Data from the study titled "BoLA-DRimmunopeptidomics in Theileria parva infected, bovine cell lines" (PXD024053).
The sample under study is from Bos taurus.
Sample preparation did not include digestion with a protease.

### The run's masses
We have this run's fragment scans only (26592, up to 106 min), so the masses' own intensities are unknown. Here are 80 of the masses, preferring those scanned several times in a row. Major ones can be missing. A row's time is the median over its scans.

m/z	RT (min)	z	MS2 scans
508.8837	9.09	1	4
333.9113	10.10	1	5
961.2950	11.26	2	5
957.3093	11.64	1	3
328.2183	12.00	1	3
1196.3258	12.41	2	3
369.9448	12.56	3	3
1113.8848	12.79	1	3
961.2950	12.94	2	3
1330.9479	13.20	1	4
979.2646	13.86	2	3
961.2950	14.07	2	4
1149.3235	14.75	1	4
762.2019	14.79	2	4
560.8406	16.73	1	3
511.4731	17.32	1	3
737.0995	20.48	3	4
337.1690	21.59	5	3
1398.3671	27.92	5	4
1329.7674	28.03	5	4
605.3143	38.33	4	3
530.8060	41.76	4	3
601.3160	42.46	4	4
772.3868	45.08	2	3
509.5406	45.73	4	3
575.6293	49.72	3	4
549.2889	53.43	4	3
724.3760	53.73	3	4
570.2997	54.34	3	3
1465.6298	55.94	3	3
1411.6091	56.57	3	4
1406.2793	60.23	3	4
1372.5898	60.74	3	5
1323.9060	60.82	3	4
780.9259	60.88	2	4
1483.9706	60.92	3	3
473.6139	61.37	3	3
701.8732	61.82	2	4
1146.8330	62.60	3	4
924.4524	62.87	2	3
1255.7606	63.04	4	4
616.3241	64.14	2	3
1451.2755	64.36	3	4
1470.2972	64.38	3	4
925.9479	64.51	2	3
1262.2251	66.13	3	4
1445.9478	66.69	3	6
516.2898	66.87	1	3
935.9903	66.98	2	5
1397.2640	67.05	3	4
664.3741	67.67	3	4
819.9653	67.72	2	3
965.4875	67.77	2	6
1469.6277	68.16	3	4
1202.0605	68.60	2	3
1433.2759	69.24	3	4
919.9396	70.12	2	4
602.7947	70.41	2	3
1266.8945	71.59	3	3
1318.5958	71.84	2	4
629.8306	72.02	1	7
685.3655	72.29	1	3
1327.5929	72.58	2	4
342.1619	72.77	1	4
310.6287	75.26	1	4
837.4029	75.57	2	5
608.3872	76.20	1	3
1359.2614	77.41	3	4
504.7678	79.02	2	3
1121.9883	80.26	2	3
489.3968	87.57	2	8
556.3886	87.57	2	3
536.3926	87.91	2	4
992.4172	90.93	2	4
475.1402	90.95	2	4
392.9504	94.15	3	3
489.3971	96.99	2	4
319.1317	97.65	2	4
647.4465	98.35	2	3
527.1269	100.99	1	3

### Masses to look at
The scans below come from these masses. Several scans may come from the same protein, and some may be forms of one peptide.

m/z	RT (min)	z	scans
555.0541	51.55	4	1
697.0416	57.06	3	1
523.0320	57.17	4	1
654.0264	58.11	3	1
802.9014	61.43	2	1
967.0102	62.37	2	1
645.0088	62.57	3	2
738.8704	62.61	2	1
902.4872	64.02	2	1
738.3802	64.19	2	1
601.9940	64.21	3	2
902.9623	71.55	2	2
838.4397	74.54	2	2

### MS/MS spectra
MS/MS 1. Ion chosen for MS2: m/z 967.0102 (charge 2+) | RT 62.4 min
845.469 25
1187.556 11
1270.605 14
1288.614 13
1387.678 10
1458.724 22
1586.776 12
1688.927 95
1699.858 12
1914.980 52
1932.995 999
Best hit: EDLRSWTAVETVAQISK
Confidence in the match: high
Runners-up: -
Protein: MHC class I antigen (A0A7S6NJ38)
Peak identities: {"b10": 1187.556, "b11-H2O": 1270.605, "b11": 1288.614, "b12": 1387.678, "b13": 1458.724, "b14": 1586.776, "y15": 1688.927, "b15": 1699.858, "prec": 1932.995}

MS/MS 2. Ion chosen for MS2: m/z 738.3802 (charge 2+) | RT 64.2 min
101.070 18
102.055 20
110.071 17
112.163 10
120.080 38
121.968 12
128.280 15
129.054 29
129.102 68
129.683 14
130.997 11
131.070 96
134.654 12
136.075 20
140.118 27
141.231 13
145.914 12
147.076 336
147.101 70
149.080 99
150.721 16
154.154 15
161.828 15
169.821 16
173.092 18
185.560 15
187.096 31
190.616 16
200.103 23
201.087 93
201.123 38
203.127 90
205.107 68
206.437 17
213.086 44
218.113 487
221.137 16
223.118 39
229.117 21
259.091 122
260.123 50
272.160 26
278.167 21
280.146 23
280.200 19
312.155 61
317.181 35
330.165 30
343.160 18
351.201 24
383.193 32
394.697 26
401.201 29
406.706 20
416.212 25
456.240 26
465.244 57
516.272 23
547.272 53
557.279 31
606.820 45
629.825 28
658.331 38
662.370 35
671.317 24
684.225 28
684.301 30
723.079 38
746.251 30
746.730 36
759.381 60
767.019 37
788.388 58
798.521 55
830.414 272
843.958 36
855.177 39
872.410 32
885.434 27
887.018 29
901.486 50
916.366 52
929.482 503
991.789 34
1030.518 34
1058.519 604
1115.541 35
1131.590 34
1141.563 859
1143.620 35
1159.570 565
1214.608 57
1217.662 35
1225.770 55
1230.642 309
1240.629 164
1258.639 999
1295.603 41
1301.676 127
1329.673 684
Best hit: DLRSWTAVETVAQ
Confidence in the match: very high
Runners-up: -
Protein: MHC class I antigen (A0A7S6NJ38)
Peak identities: {"Imm-Q": 101.070, "Imm-E": 102.055, "y1": 147.076, "internal-TA": 173.092, "y2-H2O": 200.103, "y2-NH3": 201.087, "a2": 201.123, "y2": 218.113, "b2": 229.117, "internal-TAV": 272.160, "internal-VET-H2O": 312.155, "y3": 317.181, "internal-VET": 330.165, "y4-NH3": 401.201, "b7-H2O(2+)": 406.706, "b8-H2O(2+)": 456.240, "b8(2+)": 465.244, "y5": 547.272, "b11(2+)": 629.825, "b5": 658.331, "b6": 759.381, "b7": 830.414, "a8": 901.486, "b8": 929.482, "b9": 1058.519, "b10-H2O": 1141.563, "b10": 1159.570, "a11": 1230.642, "b11-H2O": 1240.629, "b11": 1258.639, "a12": 1301.676, "b12": 1329.673}

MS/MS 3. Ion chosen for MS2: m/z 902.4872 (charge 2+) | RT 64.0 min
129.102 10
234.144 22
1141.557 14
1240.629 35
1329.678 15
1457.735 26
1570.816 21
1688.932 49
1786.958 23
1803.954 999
Relative to scan 1, this peptide measures about 129.05 Da lighter. Recurring here: scan 1's y15. Moved by the same mass: that scan's b13 to 1329.678 (b12 here), b14 to 1457.735 (b13 here), b15 to 1570.816 (b14 here).
Best hit: DLRSWTAVETVAQISK
Confidence in the match: high
Runners-up: -
Protein: MHC class I antigen (A0A7S6NJ38)
Peak identities: {"y1-H2O": 129.102, "y2": 234.144, "b10-H2O": 1141.557, "b11-H2O": 1240.629, "b12": 1329.678, "b13": 1457.735, "b14": 1570.816, "y15": 1688.932, "prec": 1803.954}

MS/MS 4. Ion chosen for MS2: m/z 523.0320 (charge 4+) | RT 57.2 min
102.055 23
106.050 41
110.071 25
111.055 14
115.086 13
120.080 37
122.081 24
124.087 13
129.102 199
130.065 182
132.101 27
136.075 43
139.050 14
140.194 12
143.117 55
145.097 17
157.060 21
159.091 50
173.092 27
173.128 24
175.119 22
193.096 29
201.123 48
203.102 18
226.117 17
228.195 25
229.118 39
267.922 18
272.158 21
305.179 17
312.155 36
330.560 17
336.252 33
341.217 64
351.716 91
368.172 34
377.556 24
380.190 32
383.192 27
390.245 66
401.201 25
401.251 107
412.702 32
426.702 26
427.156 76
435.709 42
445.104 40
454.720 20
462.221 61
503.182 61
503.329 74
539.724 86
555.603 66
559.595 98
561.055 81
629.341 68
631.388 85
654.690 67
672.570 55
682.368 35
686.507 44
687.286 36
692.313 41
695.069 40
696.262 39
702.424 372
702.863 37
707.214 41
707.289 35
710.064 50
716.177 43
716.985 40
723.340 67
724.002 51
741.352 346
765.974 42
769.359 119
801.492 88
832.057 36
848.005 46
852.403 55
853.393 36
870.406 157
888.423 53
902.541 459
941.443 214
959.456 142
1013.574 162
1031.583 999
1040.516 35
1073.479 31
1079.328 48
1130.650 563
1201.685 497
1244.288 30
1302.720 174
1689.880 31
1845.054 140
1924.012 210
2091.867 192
Best hit: EDLRSWTAVETVAQISKR
Confidence in the match: very high
Runners-up: -
Protein: MHC class I antigen (A0A7S6NJ38)
Peak identities: {"a1": 102.055, "internal-TA-CO": 145.097, "Imm-W": 159.091, "internal-TA": 173.092, "internal-TV-CO": 173.128, "y1": 175.119, "internal-TV": 201.123, "internal-DL": 229.118, "internal-TAV": 272.158, "y6(2+)": 351.716, "y10(3+)": 377.556, "y3": 390.245, "internal-TAVE": 401.201, "y7(2+)": 401.251, "b7-H2O(2+)": 435.709, "y4": 503.329, "y5": 631.388, "y6": 702.424, "b6-H2O": 769.359, "y7": 801.492, "b7-H2O": 870.406, "b7": 888.423, "y8": 902.541, "b8-H2O": 941.443, "b8": 959.456, "y9-H2O": 1013.574, "y9": 1031.583, "b9-H2O": 1040.516, "y10": 1130.650, "y11": 1201.685}

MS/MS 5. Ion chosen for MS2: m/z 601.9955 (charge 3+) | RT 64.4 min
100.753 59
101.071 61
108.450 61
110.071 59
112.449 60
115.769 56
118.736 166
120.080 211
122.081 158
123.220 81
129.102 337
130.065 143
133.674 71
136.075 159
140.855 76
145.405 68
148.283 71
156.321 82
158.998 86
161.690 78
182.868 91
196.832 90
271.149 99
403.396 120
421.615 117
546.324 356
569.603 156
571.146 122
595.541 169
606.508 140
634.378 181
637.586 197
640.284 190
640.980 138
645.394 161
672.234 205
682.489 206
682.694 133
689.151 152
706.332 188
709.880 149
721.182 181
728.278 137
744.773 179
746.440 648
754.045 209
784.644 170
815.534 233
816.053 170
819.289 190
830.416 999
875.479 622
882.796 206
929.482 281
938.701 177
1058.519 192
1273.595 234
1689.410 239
Against scan 2, the neutral mass is about 328.22 Da heavier. The peaks in common include that scan's b7, b8 and b9. Shifted by that mass: that scan's y2 to 546.324 (y5 here), y3 to 645.394 (y6 here), y5 to 875.479 (y8 here).
Best hit: DLRSWTAVETVAQISK
Confidence in the match: high
Runners-up: -
Protein: MHC class I antigen (A0A7S6NJ38)
Peak identities: {"Imm-Q": 101.071, "y1-H2O": 129.102, "y5": 546.324, "y6": 645.394, "y7": 746.440, "b7": 830.416, "y8": 875.479, "b8": 929.482, "b9": 1058.519}

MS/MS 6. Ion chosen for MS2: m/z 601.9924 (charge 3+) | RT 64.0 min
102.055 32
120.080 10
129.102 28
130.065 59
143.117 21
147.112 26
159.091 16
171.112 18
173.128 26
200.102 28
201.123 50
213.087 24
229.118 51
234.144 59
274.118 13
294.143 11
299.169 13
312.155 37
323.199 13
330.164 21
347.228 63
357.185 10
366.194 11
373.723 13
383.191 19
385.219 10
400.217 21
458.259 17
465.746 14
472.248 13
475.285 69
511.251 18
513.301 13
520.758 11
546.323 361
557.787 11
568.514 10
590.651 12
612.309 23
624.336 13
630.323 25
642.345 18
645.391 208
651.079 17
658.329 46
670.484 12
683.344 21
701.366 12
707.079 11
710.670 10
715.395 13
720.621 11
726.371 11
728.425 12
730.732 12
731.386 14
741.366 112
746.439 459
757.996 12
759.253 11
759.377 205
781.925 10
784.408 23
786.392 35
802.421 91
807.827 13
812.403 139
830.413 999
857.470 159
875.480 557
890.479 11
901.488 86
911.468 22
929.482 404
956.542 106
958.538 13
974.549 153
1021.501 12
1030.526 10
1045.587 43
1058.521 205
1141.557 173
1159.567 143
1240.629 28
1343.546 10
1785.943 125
Same precursor as scan 5 and at about the same time. Recurring here: scan 5's b7, b8, b9, y5, y6, y7 and y8.
Best hit: DLRSWTAVETVAQISK
Confidence in the match: very high
Runners-up: -
Protein: MHC class I antigen (A0A7S6NJ38)
Peak identities: {"Imm-E": 102.055, "y1-H2O": 129.102, "internal-AV-CO": 143.117, "y1": 147.112, "Imm-W": 159.091, "internal-AV": 171.112, "internal-AQ": 200.102, "a2": 201.123, "b2": 229.118, "y2": 234.144, "internal-SW": 274.118, "internal-VAQ": 299.169, "internal-VET-H2O": 312.155, "y6(2+)": 323.199, "internal-VET": 330.164, "y3": 347.228, "y7(2+)": 373.723, "b3": 385.219, "internal-TVAQ": 400.217, "y4-NH3": 458.259, "b4": 472.248, "y4": 475.285, "b9-H2O(2+)": 520.758, "y5": 546.323, "y6": 645.391, "b5": 658.329, "y13-H2O(2+)": 701.366, "y7-H2O": 728.425, "a6": 731.386, "b6-H2O": 741.366, "y7": 746.439, "b6": 759.377, "a7": 802.421, "b7-H2O": 812.403, "b7": 830.413, "y8-H2O": 857.470, "y8": 875.480, "a8": 901.488, "b8-H2O": 911.468, "b8": 929.482, "y9-H2O": 956.542, "y9": 974.549, "a9": 1030.526, "y10": 1045.587, "b9": 1058.521, "b10-H2O": 1141.557, "b10": 1159.567, "b11-H2O": 1240.629}

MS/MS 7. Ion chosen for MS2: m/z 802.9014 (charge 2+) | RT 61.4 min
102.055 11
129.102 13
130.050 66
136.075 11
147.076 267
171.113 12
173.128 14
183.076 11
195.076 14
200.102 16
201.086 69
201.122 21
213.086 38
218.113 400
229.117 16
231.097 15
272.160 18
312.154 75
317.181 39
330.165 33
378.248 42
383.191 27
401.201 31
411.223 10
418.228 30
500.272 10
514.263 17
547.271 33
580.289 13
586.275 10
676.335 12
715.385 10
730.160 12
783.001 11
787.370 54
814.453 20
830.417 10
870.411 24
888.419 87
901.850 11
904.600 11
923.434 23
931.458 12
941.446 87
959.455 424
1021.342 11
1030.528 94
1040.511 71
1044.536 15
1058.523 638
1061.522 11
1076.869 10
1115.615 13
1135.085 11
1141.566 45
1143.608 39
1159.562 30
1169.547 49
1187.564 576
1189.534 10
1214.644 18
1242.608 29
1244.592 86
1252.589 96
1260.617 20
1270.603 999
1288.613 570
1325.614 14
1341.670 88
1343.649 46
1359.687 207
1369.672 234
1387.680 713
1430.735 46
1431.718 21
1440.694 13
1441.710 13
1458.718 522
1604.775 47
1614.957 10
Compared with scan 2, this peptide measures about 129.04 Da heavier. The peaks in common include scan 2's y1, y2, y3 and y5. Shifted by that mass: scan 2's b5 to 787.370 (b6 here), b6 to 888.419 (b7 here), b7 to 959.455 (b8 here), b8 to 1058.523 (b9 here), b9 to 1187.564 (b10 here).
Best hit: EDLRSWTAVETVAQ
Confidence in the match: very high
Runners-up: -
Protein: MHC class I antigen (A0A7S6NJ38)
Peak identities: {"a1": 102.055, "y1-NH3": 130.050, "y1": 147.076, "internal-AV": 171.113, "internal-TV-CO": 173.128, "y2-H2O": 200.102, "y2-NH3": 201.086, "internal-TV": 201.122, "internal-ET-H2O": 213.086, "y2": 218.113, "internal-DL": 229.117, "internal-ET": 231.097, "internal-TAV": 272.160, "y3": 317.181, "a3": 330.165, "y4-NH3": 401.201, "y4": 418.228, "b4": 514.263, "y5": 547.271, "b6": 787.370, "b7-H2O": 870.411, "b7": 888.419, "a8": 931.458, "b8-H2O": 941.446, "b8": 959.455, "a9": 1030.528, "b9-H2O": 1040.511, "b9": 1058.523, "b10-H2O": 1169.547, "b10": 1187.564, "a11": 1260.617, "b11-H2O": 1270.603, "b11": 1288.613, "a12": 1359.687, "b12-H2O": 1369.672, "b12": 1387.680, "b13": 1458.718}

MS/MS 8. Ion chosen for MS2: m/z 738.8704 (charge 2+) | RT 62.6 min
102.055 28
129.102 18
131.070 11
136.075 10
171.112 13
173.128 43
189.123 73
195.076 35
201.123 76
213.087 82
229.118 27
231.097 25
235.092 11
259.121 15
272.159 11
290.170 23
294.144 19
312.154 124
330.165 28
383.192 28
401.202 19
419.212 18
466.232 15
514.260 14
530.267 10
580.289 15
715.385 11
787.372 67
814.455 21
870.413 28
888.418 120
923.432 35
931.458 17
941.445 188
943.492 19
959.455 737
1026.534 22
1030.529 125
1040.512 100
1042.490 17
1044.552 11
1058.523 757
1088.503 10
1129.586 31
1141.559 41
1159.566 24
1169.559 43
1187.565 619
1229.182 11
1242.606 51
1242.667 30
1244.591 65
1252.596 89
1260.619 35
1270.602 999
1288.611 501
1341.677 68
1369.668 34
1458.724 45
Against scan 7, this peptide measures about 128.06 Da lighter. Recurring here: that scan's b4, b6, b7, b8, b9, b10 and b11. Moved by the same mass: scan 7's y3 to 189.123 (y2 here), y4 to 290.170 (y3 here), y5 to 419.212 (y4 here).
Best hit: EDLRSWTAVETVA
Confidence in the match: very high
Runners-up: -
Protein: MHC class I antigen (A0A7S6NJ38)
Peak identities: {"a1": 102.055, "y2-H2O": 171.112, "internal-TV-CO": 173.128, "y2": 189.123, "internal-TV": 201.123, "internal-ET-H2O": 213.087, "internal-DL": 229.118, "internal-ET": 231.097, "y3-H2O": 272.159, "y3": 290.170, "a3": 330.165, "y4-H2O": 401.202, "y4": 419.212, "b4": 514.260, "b6": 787.372, "b7-H2O": 870.413, "b7": 888.418, "a8": 931.458, "b8-H2O": 941.445, "b8": 959.455, "a9": 1030.529, "b9-H2O": 1040.512, "b9": 1058.523, "a10": 1159.566, "b10-H2O": 1169.559, "b10": 1187.565, "a11": 1260.619, "b11-H2O": 1270.602, "b11": 1288.611, "b12-H2O": 1369.668}

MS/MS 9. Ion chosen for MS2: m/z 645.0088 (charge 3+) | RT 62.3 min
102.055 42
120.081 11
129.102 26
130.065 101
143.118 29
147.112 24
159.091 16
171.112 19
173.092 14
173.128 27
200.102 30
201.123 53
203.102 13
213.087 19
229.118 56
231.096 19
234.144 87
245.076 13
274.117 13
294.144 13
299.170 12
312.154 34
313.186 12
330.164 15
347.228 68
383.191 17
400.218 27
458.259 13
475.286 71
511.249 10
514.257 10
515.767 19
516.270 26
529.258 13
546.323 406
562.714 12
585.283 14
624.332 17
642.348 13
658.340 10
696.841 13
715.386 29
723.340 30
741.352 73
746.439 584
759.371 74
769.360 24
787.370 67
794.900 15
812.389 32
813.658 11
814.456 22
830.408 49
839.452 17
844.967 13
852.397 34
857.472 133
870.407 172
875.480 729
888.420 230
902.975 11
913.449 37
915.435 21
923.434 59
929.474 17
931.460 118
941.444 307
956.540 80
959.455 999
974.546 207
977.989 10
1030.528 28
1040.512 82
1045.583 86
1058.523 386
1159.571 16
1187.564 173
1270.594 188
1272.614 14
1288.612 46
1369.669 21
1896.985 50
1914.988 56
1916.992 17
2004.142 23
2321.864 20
Compared with scan 5, this peptide measures about 129.04 Da heavier. The peaks in common include scan 5's y5, y7 and y8. Moved by the same mass: scan 5's b7 to 959.455 (b8 here), b8 to 1058.523 (b9 here), b9 to 1187.564 (b10 here).
Best hit: EDLRSWTAVETVAQISK
Confidence in the match: very high
Runners-up: -
Protein: MHC class I antigen (A0A7S6NJ38)
Peak identities: {"a1": 102.055, "y1-H2O": 129.102, "internal-AV-CO": 143.118, "y1": 147.112, "Imm-W": 159.091, "internal-AV": 171.112, "internal-TA": 173.092, "internal-TV-CO": 173.128, "internal-AQ": 200.102, "internal-TV": 201.123, "internal-ET-CO": 203.102, "internal-ET-H2O": 213.087, "internal-DL": 229.118, "internal-ET": 231.096, "y2": 234.144, "b2": 245.076, "internal-SW": 274.117, "internal-VAQ": 299.170, "internal-AQI": 313.186, "a3": 330.164, "y3": 347.228, "internal-TVAQ": 400.218, "y4-NH3": 458.259, "y4": 475.286, "b4": 514.257, "y5": 546.323, "b10-H2O(2+)": 585.283, "y12-NH3(2+)": 658.340, "y7": 746.439, "a6": 759.371, "b6-H2O": 769.360, "b6": 787.370, "y15(2+)": 844.967, "y8-H2O": 857.472, "b7-H2O": 870.407, "y8": 875.480, "b7": 888.420, "a8": 931.460, "b8-H2O": 941.444, "y9-H2O": 956.540, "b8": 959.455, "y9": 974.546, "a9": 1030.528, "b9-H2O": 1040.512, "y10": 1045.583, "b9": 1058.523, "a10": 1159.571, "b10": 1187.564, "b11-H2O": 1270.594, "b11": 1288.612, "b12-H2O": 1369.669}

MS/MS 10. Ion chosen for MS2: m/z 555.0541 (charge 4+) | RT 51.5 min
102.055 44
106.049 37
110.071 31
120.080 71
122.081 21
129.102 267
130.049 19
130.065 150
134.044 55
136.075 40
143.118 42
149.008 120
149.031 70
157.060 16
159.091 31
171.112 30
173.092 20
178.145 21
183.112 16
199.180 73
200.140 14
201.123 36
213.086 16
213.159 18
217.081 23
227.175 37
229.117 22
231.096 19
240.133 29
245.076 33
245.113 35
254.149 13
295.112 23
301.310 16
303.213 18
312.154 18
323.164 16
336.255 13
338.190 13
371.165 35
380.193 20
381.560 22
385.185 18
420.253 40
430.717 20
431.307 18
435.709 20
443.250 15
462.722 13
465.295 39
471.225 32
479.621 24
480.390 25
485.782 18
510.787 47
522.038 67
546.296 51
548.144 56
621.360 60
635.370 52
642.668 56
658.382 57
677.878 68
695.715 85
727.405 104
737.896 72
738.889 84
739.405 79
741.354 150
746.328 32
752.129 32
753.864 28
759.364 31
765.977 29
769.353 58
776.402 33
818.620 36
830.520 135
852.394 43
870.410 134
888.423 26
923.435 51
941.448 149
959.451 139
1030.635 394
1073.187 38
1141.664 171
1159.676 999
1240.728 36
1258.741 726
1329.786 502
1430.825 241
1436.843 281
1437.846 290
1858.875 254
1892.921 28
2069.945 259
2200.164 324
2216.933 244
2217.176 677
Relative to scan 4, the neutral mass is about 128.09 Da heavier. Recurring here: that scan's b7 and b8. Shifted by that mass, divided by the ion's charge: that scan's y1 to 303.213 (y2 here), y6 to 830.520 (y7 here), y7(2+) to 465.295 (y8(2+) here), y8 to 1030.635 (y9 here), y9 to 1159.676 (y10 here).
Best hit: EDLRSWTAVETVAQISKRK
Confidence in the match: very high
Runners-up: -
Protein: MHC class I antigen (A0A7S6NJ38)
Peak identities: {"a1": 102.055, "y1-H2O": 129.102, "internal-AV-CO": 143.118, "Imm-W": 159.091, "internal-AV": 171.112, "internal-TA": 173.092, "internal-TV-H2O": 183.112, "internal-TV": 201.123, "internal-ET-H2O": 213.086, "a2": 217.081, "internal-DL": 229.117, "internal-ET": 231.096, "b2": 245.076, "y2": 303.213, "b6-H2O(2+)": 385.185, "y11(3+)": 420.253, "y3": 431.307, "b7-H2O(2+)": 435.709, "y8(2+)": 465.295, "b8-H2O(2+)": 471.225, "y11-NH3(2+)": 621.360, "y17(3+)": 658.382, "b6-H2O": 769.353, "y7": 830.520, "b7-H2O": 870.410, "b7": 888.423, "b8-H2O": 941.448, "b8": 959.451, "y9": 1030.635, "y10-H2O": 1141.664, "y10": 1159.676, "y11-H2O": 1240.728, "y11": 1258.741, "y12": 1329.786, "y13": 1430.825}

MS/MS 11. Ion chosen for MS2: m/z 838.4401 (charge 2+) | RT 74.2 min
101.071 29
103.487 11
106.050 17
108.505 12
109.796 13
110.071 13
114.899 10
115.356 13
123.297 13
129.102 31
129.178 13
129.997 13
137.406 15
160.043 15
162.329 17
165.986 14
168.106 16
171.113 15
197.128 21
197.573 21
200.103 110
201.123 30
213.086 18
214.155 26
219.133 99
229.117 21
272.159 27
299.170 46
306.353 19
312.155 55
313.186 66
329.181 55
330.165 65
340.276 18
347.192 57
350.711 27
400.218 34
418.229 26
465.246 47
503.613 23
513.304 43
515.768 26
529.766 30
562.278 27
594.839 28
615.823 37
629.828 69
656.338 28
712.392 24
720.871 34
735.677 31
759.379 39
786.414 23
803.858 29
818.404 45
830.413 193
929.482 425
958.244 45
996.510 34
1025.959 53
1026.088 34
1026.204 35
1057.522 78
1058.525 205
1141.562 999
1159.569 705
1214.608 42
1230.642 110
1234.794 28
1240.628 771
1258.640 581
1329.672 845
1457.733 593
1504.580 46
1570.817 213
Relative to scan 6, the neutral mass is about 128.09 Da lighter. The peaks in common include scan 6's b2, b6, b7, b8, b9 and b10. Moved by the same mass: scan 6's y2 to 106.050 (y1 here), y3 to 219.133 (y2 here), y4 to 347.192 (y3 here), y5 to 418.229 (y4 here).
Best hit: DLRSWTAVETVAQIS
Confidence in the match: very high
Runners-up: -
Protein: MHC class I antigen (A0A7S6NJ38)
Peak identities: {"Imm-Q": 101.071, "y1": 106.050, "internal-AV": 171.113, "internal-AQ": 200.103, "a2": 201.123, "y2": 219.133, "b2": 229.117, "internal-TAV": 272.159, "internal-VAQ": 299.170, "internal-AQI": 313.186, "y3-H2O": 329.181, "y3-NH3": 330.165, "y3": 347.192, "y4-H2O": 400.218, "y4": 418.229, "b8(2+)": 465.246, "b9(2+)": 529.766, "b11(2+)": 629.828, "b12-H2O(2+)": 656.338, "b6": 759.379, "b7": 830.413, "b8": 929.482, "b9": 1058.525, "b10-H2O": 1141.562, "b10": 1159.569, "a11": 1230.642, "b11-H2O": 1240.628, "b11": 1258.640, "b12": 1329.672, "b13": 1457.733, "b14": 1570.817}

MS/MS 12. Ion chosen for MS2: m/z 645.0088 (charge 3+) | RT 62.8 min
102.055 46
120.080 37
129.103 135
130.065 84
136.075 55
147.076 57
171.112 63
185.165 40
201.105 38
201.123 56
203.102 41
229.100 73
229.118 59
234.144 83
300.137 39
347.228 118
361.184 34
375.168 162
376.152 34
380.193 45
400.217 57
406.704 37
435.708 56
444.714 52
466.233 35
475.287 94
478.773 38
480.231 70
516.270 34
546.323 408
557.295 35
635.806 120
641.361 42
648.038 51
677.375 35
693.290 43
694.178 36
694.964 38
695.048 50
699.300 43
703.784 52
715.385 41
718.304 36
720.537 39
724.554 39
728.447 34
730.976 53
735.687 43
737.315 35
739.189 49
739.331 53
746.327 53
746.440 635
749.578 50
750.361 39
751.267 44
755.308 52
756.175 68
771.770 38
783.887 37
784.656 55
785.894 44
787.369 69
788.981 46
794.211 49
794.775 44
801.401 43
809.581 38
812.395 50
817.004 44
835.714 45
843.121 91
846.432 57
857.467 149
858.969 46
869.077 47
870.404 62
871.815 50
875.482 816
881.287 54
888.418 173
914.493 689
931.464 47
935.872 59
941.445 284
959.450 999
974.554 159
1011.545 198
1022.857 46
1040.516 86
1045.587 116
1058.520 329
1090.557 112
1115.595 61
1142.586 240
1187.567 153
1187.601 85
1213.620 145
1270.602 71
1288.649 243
Same precursor as scan 9. Shared peaks include scan 9's y2, y3, y4, y5, y7, y8, y9 and y10.
Best hit: EDLRSWTAVETVAQISK
Confidence in the match: very high
Runners-up: -
Protein: MHC class I antigen (A0A7S6NJ38)
Peak identities: {"a1": 102.055, "y1-H2O": 129.103, "internal-AV": 171.112, "internal-TV": 201.123, "internal-DL": 229.118, "y2": 234.144, "y3": 347.228, "internal-SWT": 375.168, "internal-TVAQ": 400.217, "b7-H2O(2+)": 435.708, "b7(2+)": 444.714, "y4": 475.287, "y9-H2O(2+)": 478.773, "b8(2+)": 480.231, "y5": 546.323, "b11-H2O(2+)": 635.806, "y7": 746.440, "b6": 787.369, "y8-H2O": 857.467, "b7-H2O": 870.404, "y8": 875.482, "b7": 888.418, "a8": 931.464, "b8-H2O": 941.445, "b8": 959.450, "y9": 974.554, "b9-H2O": 1040.516, "y10": 1045.587, "b9": 1058.520, "b10": 1187.567, "b11-H2O": 1270.602}

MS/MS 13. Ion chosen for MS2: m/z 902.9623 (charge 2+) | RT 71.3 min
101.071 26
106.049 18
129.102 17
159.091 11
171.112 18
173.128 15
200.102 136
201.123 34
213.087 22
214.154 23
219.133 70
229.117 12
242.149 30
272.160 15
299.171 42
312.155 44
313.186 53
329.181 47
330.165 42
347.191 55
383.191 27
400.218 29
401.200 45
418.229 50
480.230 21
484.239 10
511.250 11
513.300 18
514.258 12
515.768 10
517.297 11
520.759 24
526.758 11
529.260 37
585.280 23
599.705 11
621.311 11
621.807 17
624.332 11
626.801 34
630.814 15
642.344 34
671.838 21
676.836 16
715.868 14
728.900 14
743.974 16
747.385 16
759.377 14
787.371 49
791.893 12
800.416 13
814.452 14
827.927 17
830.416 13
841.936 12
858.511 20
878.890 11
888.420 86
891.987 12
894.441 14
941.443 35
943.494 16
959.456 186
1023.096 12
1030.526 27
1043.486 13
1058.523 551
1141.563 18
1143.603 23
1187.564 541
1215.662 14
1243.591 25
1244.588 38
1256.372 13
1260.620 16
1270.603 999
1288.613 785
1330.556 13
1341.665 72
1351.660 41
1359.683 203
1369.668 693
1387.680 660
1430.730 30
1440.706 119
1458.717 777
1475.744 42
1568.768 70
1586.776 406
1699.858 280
Compared with scan 9, the neutral mass is about 128.09 Da lighter. The peaks in common include that scan's b4, b6, b7, b8, b9, b10 and b11. Shifted by that mass: scan 9's y2 to 106.049 (y1 here), y3 to 219.133 (y2 here), y4 to 347.191 (y3 here), y5 to 418.229 (y4 here), y8 to 747.385 (y7 here).
Best hit: EDLRSWTAVETVAQIS
Confidence in the match: very high
Runners-up: -
Protein: MHC class I antigen (A0A7S6NJ38)
Peak identities: {"Imm-Q": 101.071, "y1": 106.049, "Imm-W": 159.091, "internal-AV": 171.112, "internal-AQ": 200.102, "y2-H2O": 201.123, "internal-QI-CO": 214.154, "y2": 219.133, "internal-DL": 229.117, "internal-QI": 242.149, "internal-TAV": 272.160, "internal-VAQ": 299.171, "internal-AQI": 313.186, "y3-H2O": 329.181, "a3": 330.165, "y3": 347.191, "y4-H2O": 400.218, "y4-NH3": 401.200, "y4": 418.229, "b8(2+)": 480.230, "b4": 514.258, "y5": 517.297, "b9-H2O(2+)": 520.759, "b10-H2O(2+)": 585.280, "y13-NH3(2+)": 715.868, "y7": 747.385, "a6": 759.377, "b6": 787.371, "b7": 888.420, "prec-NH3(2+)": 894.441, "b8-H2O": 941.443, "b8": 959.456, "a9": 1030.526, "b9": 1058.523, "b10": 1187.564, "a11": 1260.620, "b11-H2O": 1270.603, "b11": 1288.613, "a12": 1359.683, "b12-H2O": 1369.668, "b12": 1387.680, "y13-NH3": 1430.730, "b13-H2O": 1440.706, "b13": 1458.717, "b14-H2O": 1568.768, "b14": 1586.776, "b15": 1699.858}

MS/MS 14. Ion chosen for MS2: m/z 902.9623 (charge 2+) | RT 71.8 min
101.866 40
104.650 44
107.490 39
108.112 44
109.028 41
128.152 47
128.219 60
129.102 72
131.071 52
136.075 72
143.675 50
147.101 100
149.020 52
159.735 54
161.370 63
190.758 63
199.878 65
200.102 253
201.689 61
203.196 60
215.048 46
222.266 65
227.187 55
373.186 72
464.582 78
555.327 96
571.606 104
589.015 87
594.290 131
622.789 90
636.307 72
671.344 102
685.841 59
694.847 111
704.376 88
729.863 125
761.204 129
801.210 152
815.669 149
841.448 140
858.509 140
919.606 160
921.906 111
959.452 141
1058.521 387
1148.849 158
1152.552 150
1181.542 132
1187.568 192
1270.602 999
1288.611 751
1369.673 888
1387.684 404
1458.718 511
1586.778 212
Same precursor as scan 13. The peaks in common include scan 13's b8, b9, b10, b11, b12, b13 and b14.
Best hit: EDLRSWTAVETVAQIS
Confidence in the match: high
Runners-up: -
Protein: MHC class I antigen (A0A7S6NJ38)
Peak identities: {"internal-AQ": 200.102, "b10(2+)": 594.290, "b13(2+)": 729.863, "b8": 959.452, "b9": 1058.521, "b10": 1187.568, "b11-H2O": 1270.602, "b11": 1288.611, "b12-H2O": 1369.673, "b12": 1387.684, "b13": 1458.718, "b14": 1586.778}

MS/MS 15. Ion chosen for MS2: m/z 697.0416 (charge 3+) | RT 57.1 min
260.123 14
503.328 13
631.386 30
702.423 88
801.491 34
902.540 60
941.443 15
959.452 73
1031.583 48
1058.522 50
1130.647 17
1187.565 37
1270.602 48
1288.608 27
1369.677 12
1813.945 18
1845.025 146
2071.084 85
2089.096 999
The same neutral mass as scan 4, at another charge and at about the same time. Shared peaks include scan 4's b8, y4, y5, y6, y7, y8, y9 and y10.
Best hit: EDLRSWTAVETVAQISKR
Confidence in the match: high
Runners-up: -
Protein: MHC class I antigen (A0A7S6NJ38)
Peak identities: {"y4": 503.328, "y5": 631.386, "y6": 702.423, "y7": 801.491, "y8": 902.540, "b8-H2O": 941.443, "b8": 959.452, "y9": 1031.583, "b9": 1058.522, "y10": 1130.647, "b10": 1187.565, "b11-H2O": 1270.602, "b11": 1288.608, "b12-H2O": 1369.677, "y16": 1845.025, "prec": 2089.096}

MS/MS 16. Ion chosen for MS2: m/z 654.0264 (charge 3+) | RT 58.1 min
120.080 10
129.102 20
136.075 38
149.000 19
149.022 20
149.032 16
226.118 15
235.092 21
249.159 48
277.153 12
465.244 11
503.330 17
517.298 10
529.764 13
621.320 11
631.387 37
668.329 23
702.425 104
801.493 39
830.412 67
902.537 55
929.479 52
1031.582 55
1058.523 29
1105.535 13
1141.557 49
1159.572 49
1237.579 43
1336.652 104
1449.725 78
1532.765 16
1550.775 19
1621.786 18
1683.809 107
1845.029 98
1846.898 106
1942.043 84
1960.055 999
Against scan 4, this peptide measures about 129.04 Da lighter. Shared peaks include that scan's y4, y5, y6, y7, y8 and y9. Moved by the same mass: scan 4's b8 to 830.412 (b7 here).
Best hit: DLRSWTAVETVAQISKR
Confidence in the match: very high
Runners-up: -
Protein: MHC class I antigen (A0A7S6NJ38)
Peak identities: {"b8(2+)": 465.244, "y4": 503.330, "b9(2+)": 529.764, "y5": 631.387, "y6": 702.425, "y7": 801.493, "b7": 830.412, "y8": 902.537, "b8": 929.479, "y9": 1031.582, "b9": 1058.523, "b10-H2O": 1141.557, "b10": 1159.572, "y16": 1845.029, "prec": 1960.055}

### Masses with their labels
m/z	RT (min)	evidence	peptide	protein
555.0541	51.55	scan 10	EDLRSWTAVETVAQISKRK	MHC class I antigen (A0A7S6NJ38)
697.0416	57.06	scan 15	EDLRSWTAVETVAQISKR	MHC class I antigen (A0A7S6NJ38)
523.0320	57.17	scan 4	EDLRSWTAVETVAQISKR	MHC class I antigen (A0A7S6NJ38)
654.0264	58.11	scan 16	DLRSWTAVETVAQISKR	MHC class I antigen (A0A7S6NJ38)
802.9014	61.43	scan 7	EDLRSWTAVETVAQ	MHC class I antigen (A0A7S6NJ38)
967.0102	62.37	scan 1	EDLRSWTAVETVAQISK	MHC class I antigen (A0A7S6NJ38)
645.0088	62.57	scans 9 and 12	EDLRSWTAVETVAQISK	MHC class I antigen (A0A7S6NJ38)
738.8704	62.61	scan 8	EDLRSWTAVETVA	MHC class I antigen (A0A7S6NJ38)
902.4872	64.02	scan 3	DLRSWTAVETVAQISK	MHC class I antigen (A0A7S6NJ38)
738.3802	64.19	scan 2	DLRSWTAVETVAQ	MHC class I antigen (A0A7S6NJ38)
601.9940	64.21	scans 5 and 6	DLRSWTAVETVAQISK	MHC class I antigen (A0A7S6NJ38)
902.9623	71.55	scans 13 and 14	EDLRSWTAVETVAQIS	MHC class I antigen (A0A7S6NJ38)
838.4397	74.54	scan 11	DLRSWTAVETVAQIS	MHC class I antigen (A0A7S6NJ38)

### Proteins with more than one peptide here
- Scans 1, 2, 3, 4, 5, 6, 7, 8, 9, 10, 11, 12, 13, 14, 15 and 16: 10 peptides of MHC class I antigen (A0A7S6NJ38). These scans cover residues 149-167 of its 359 residues.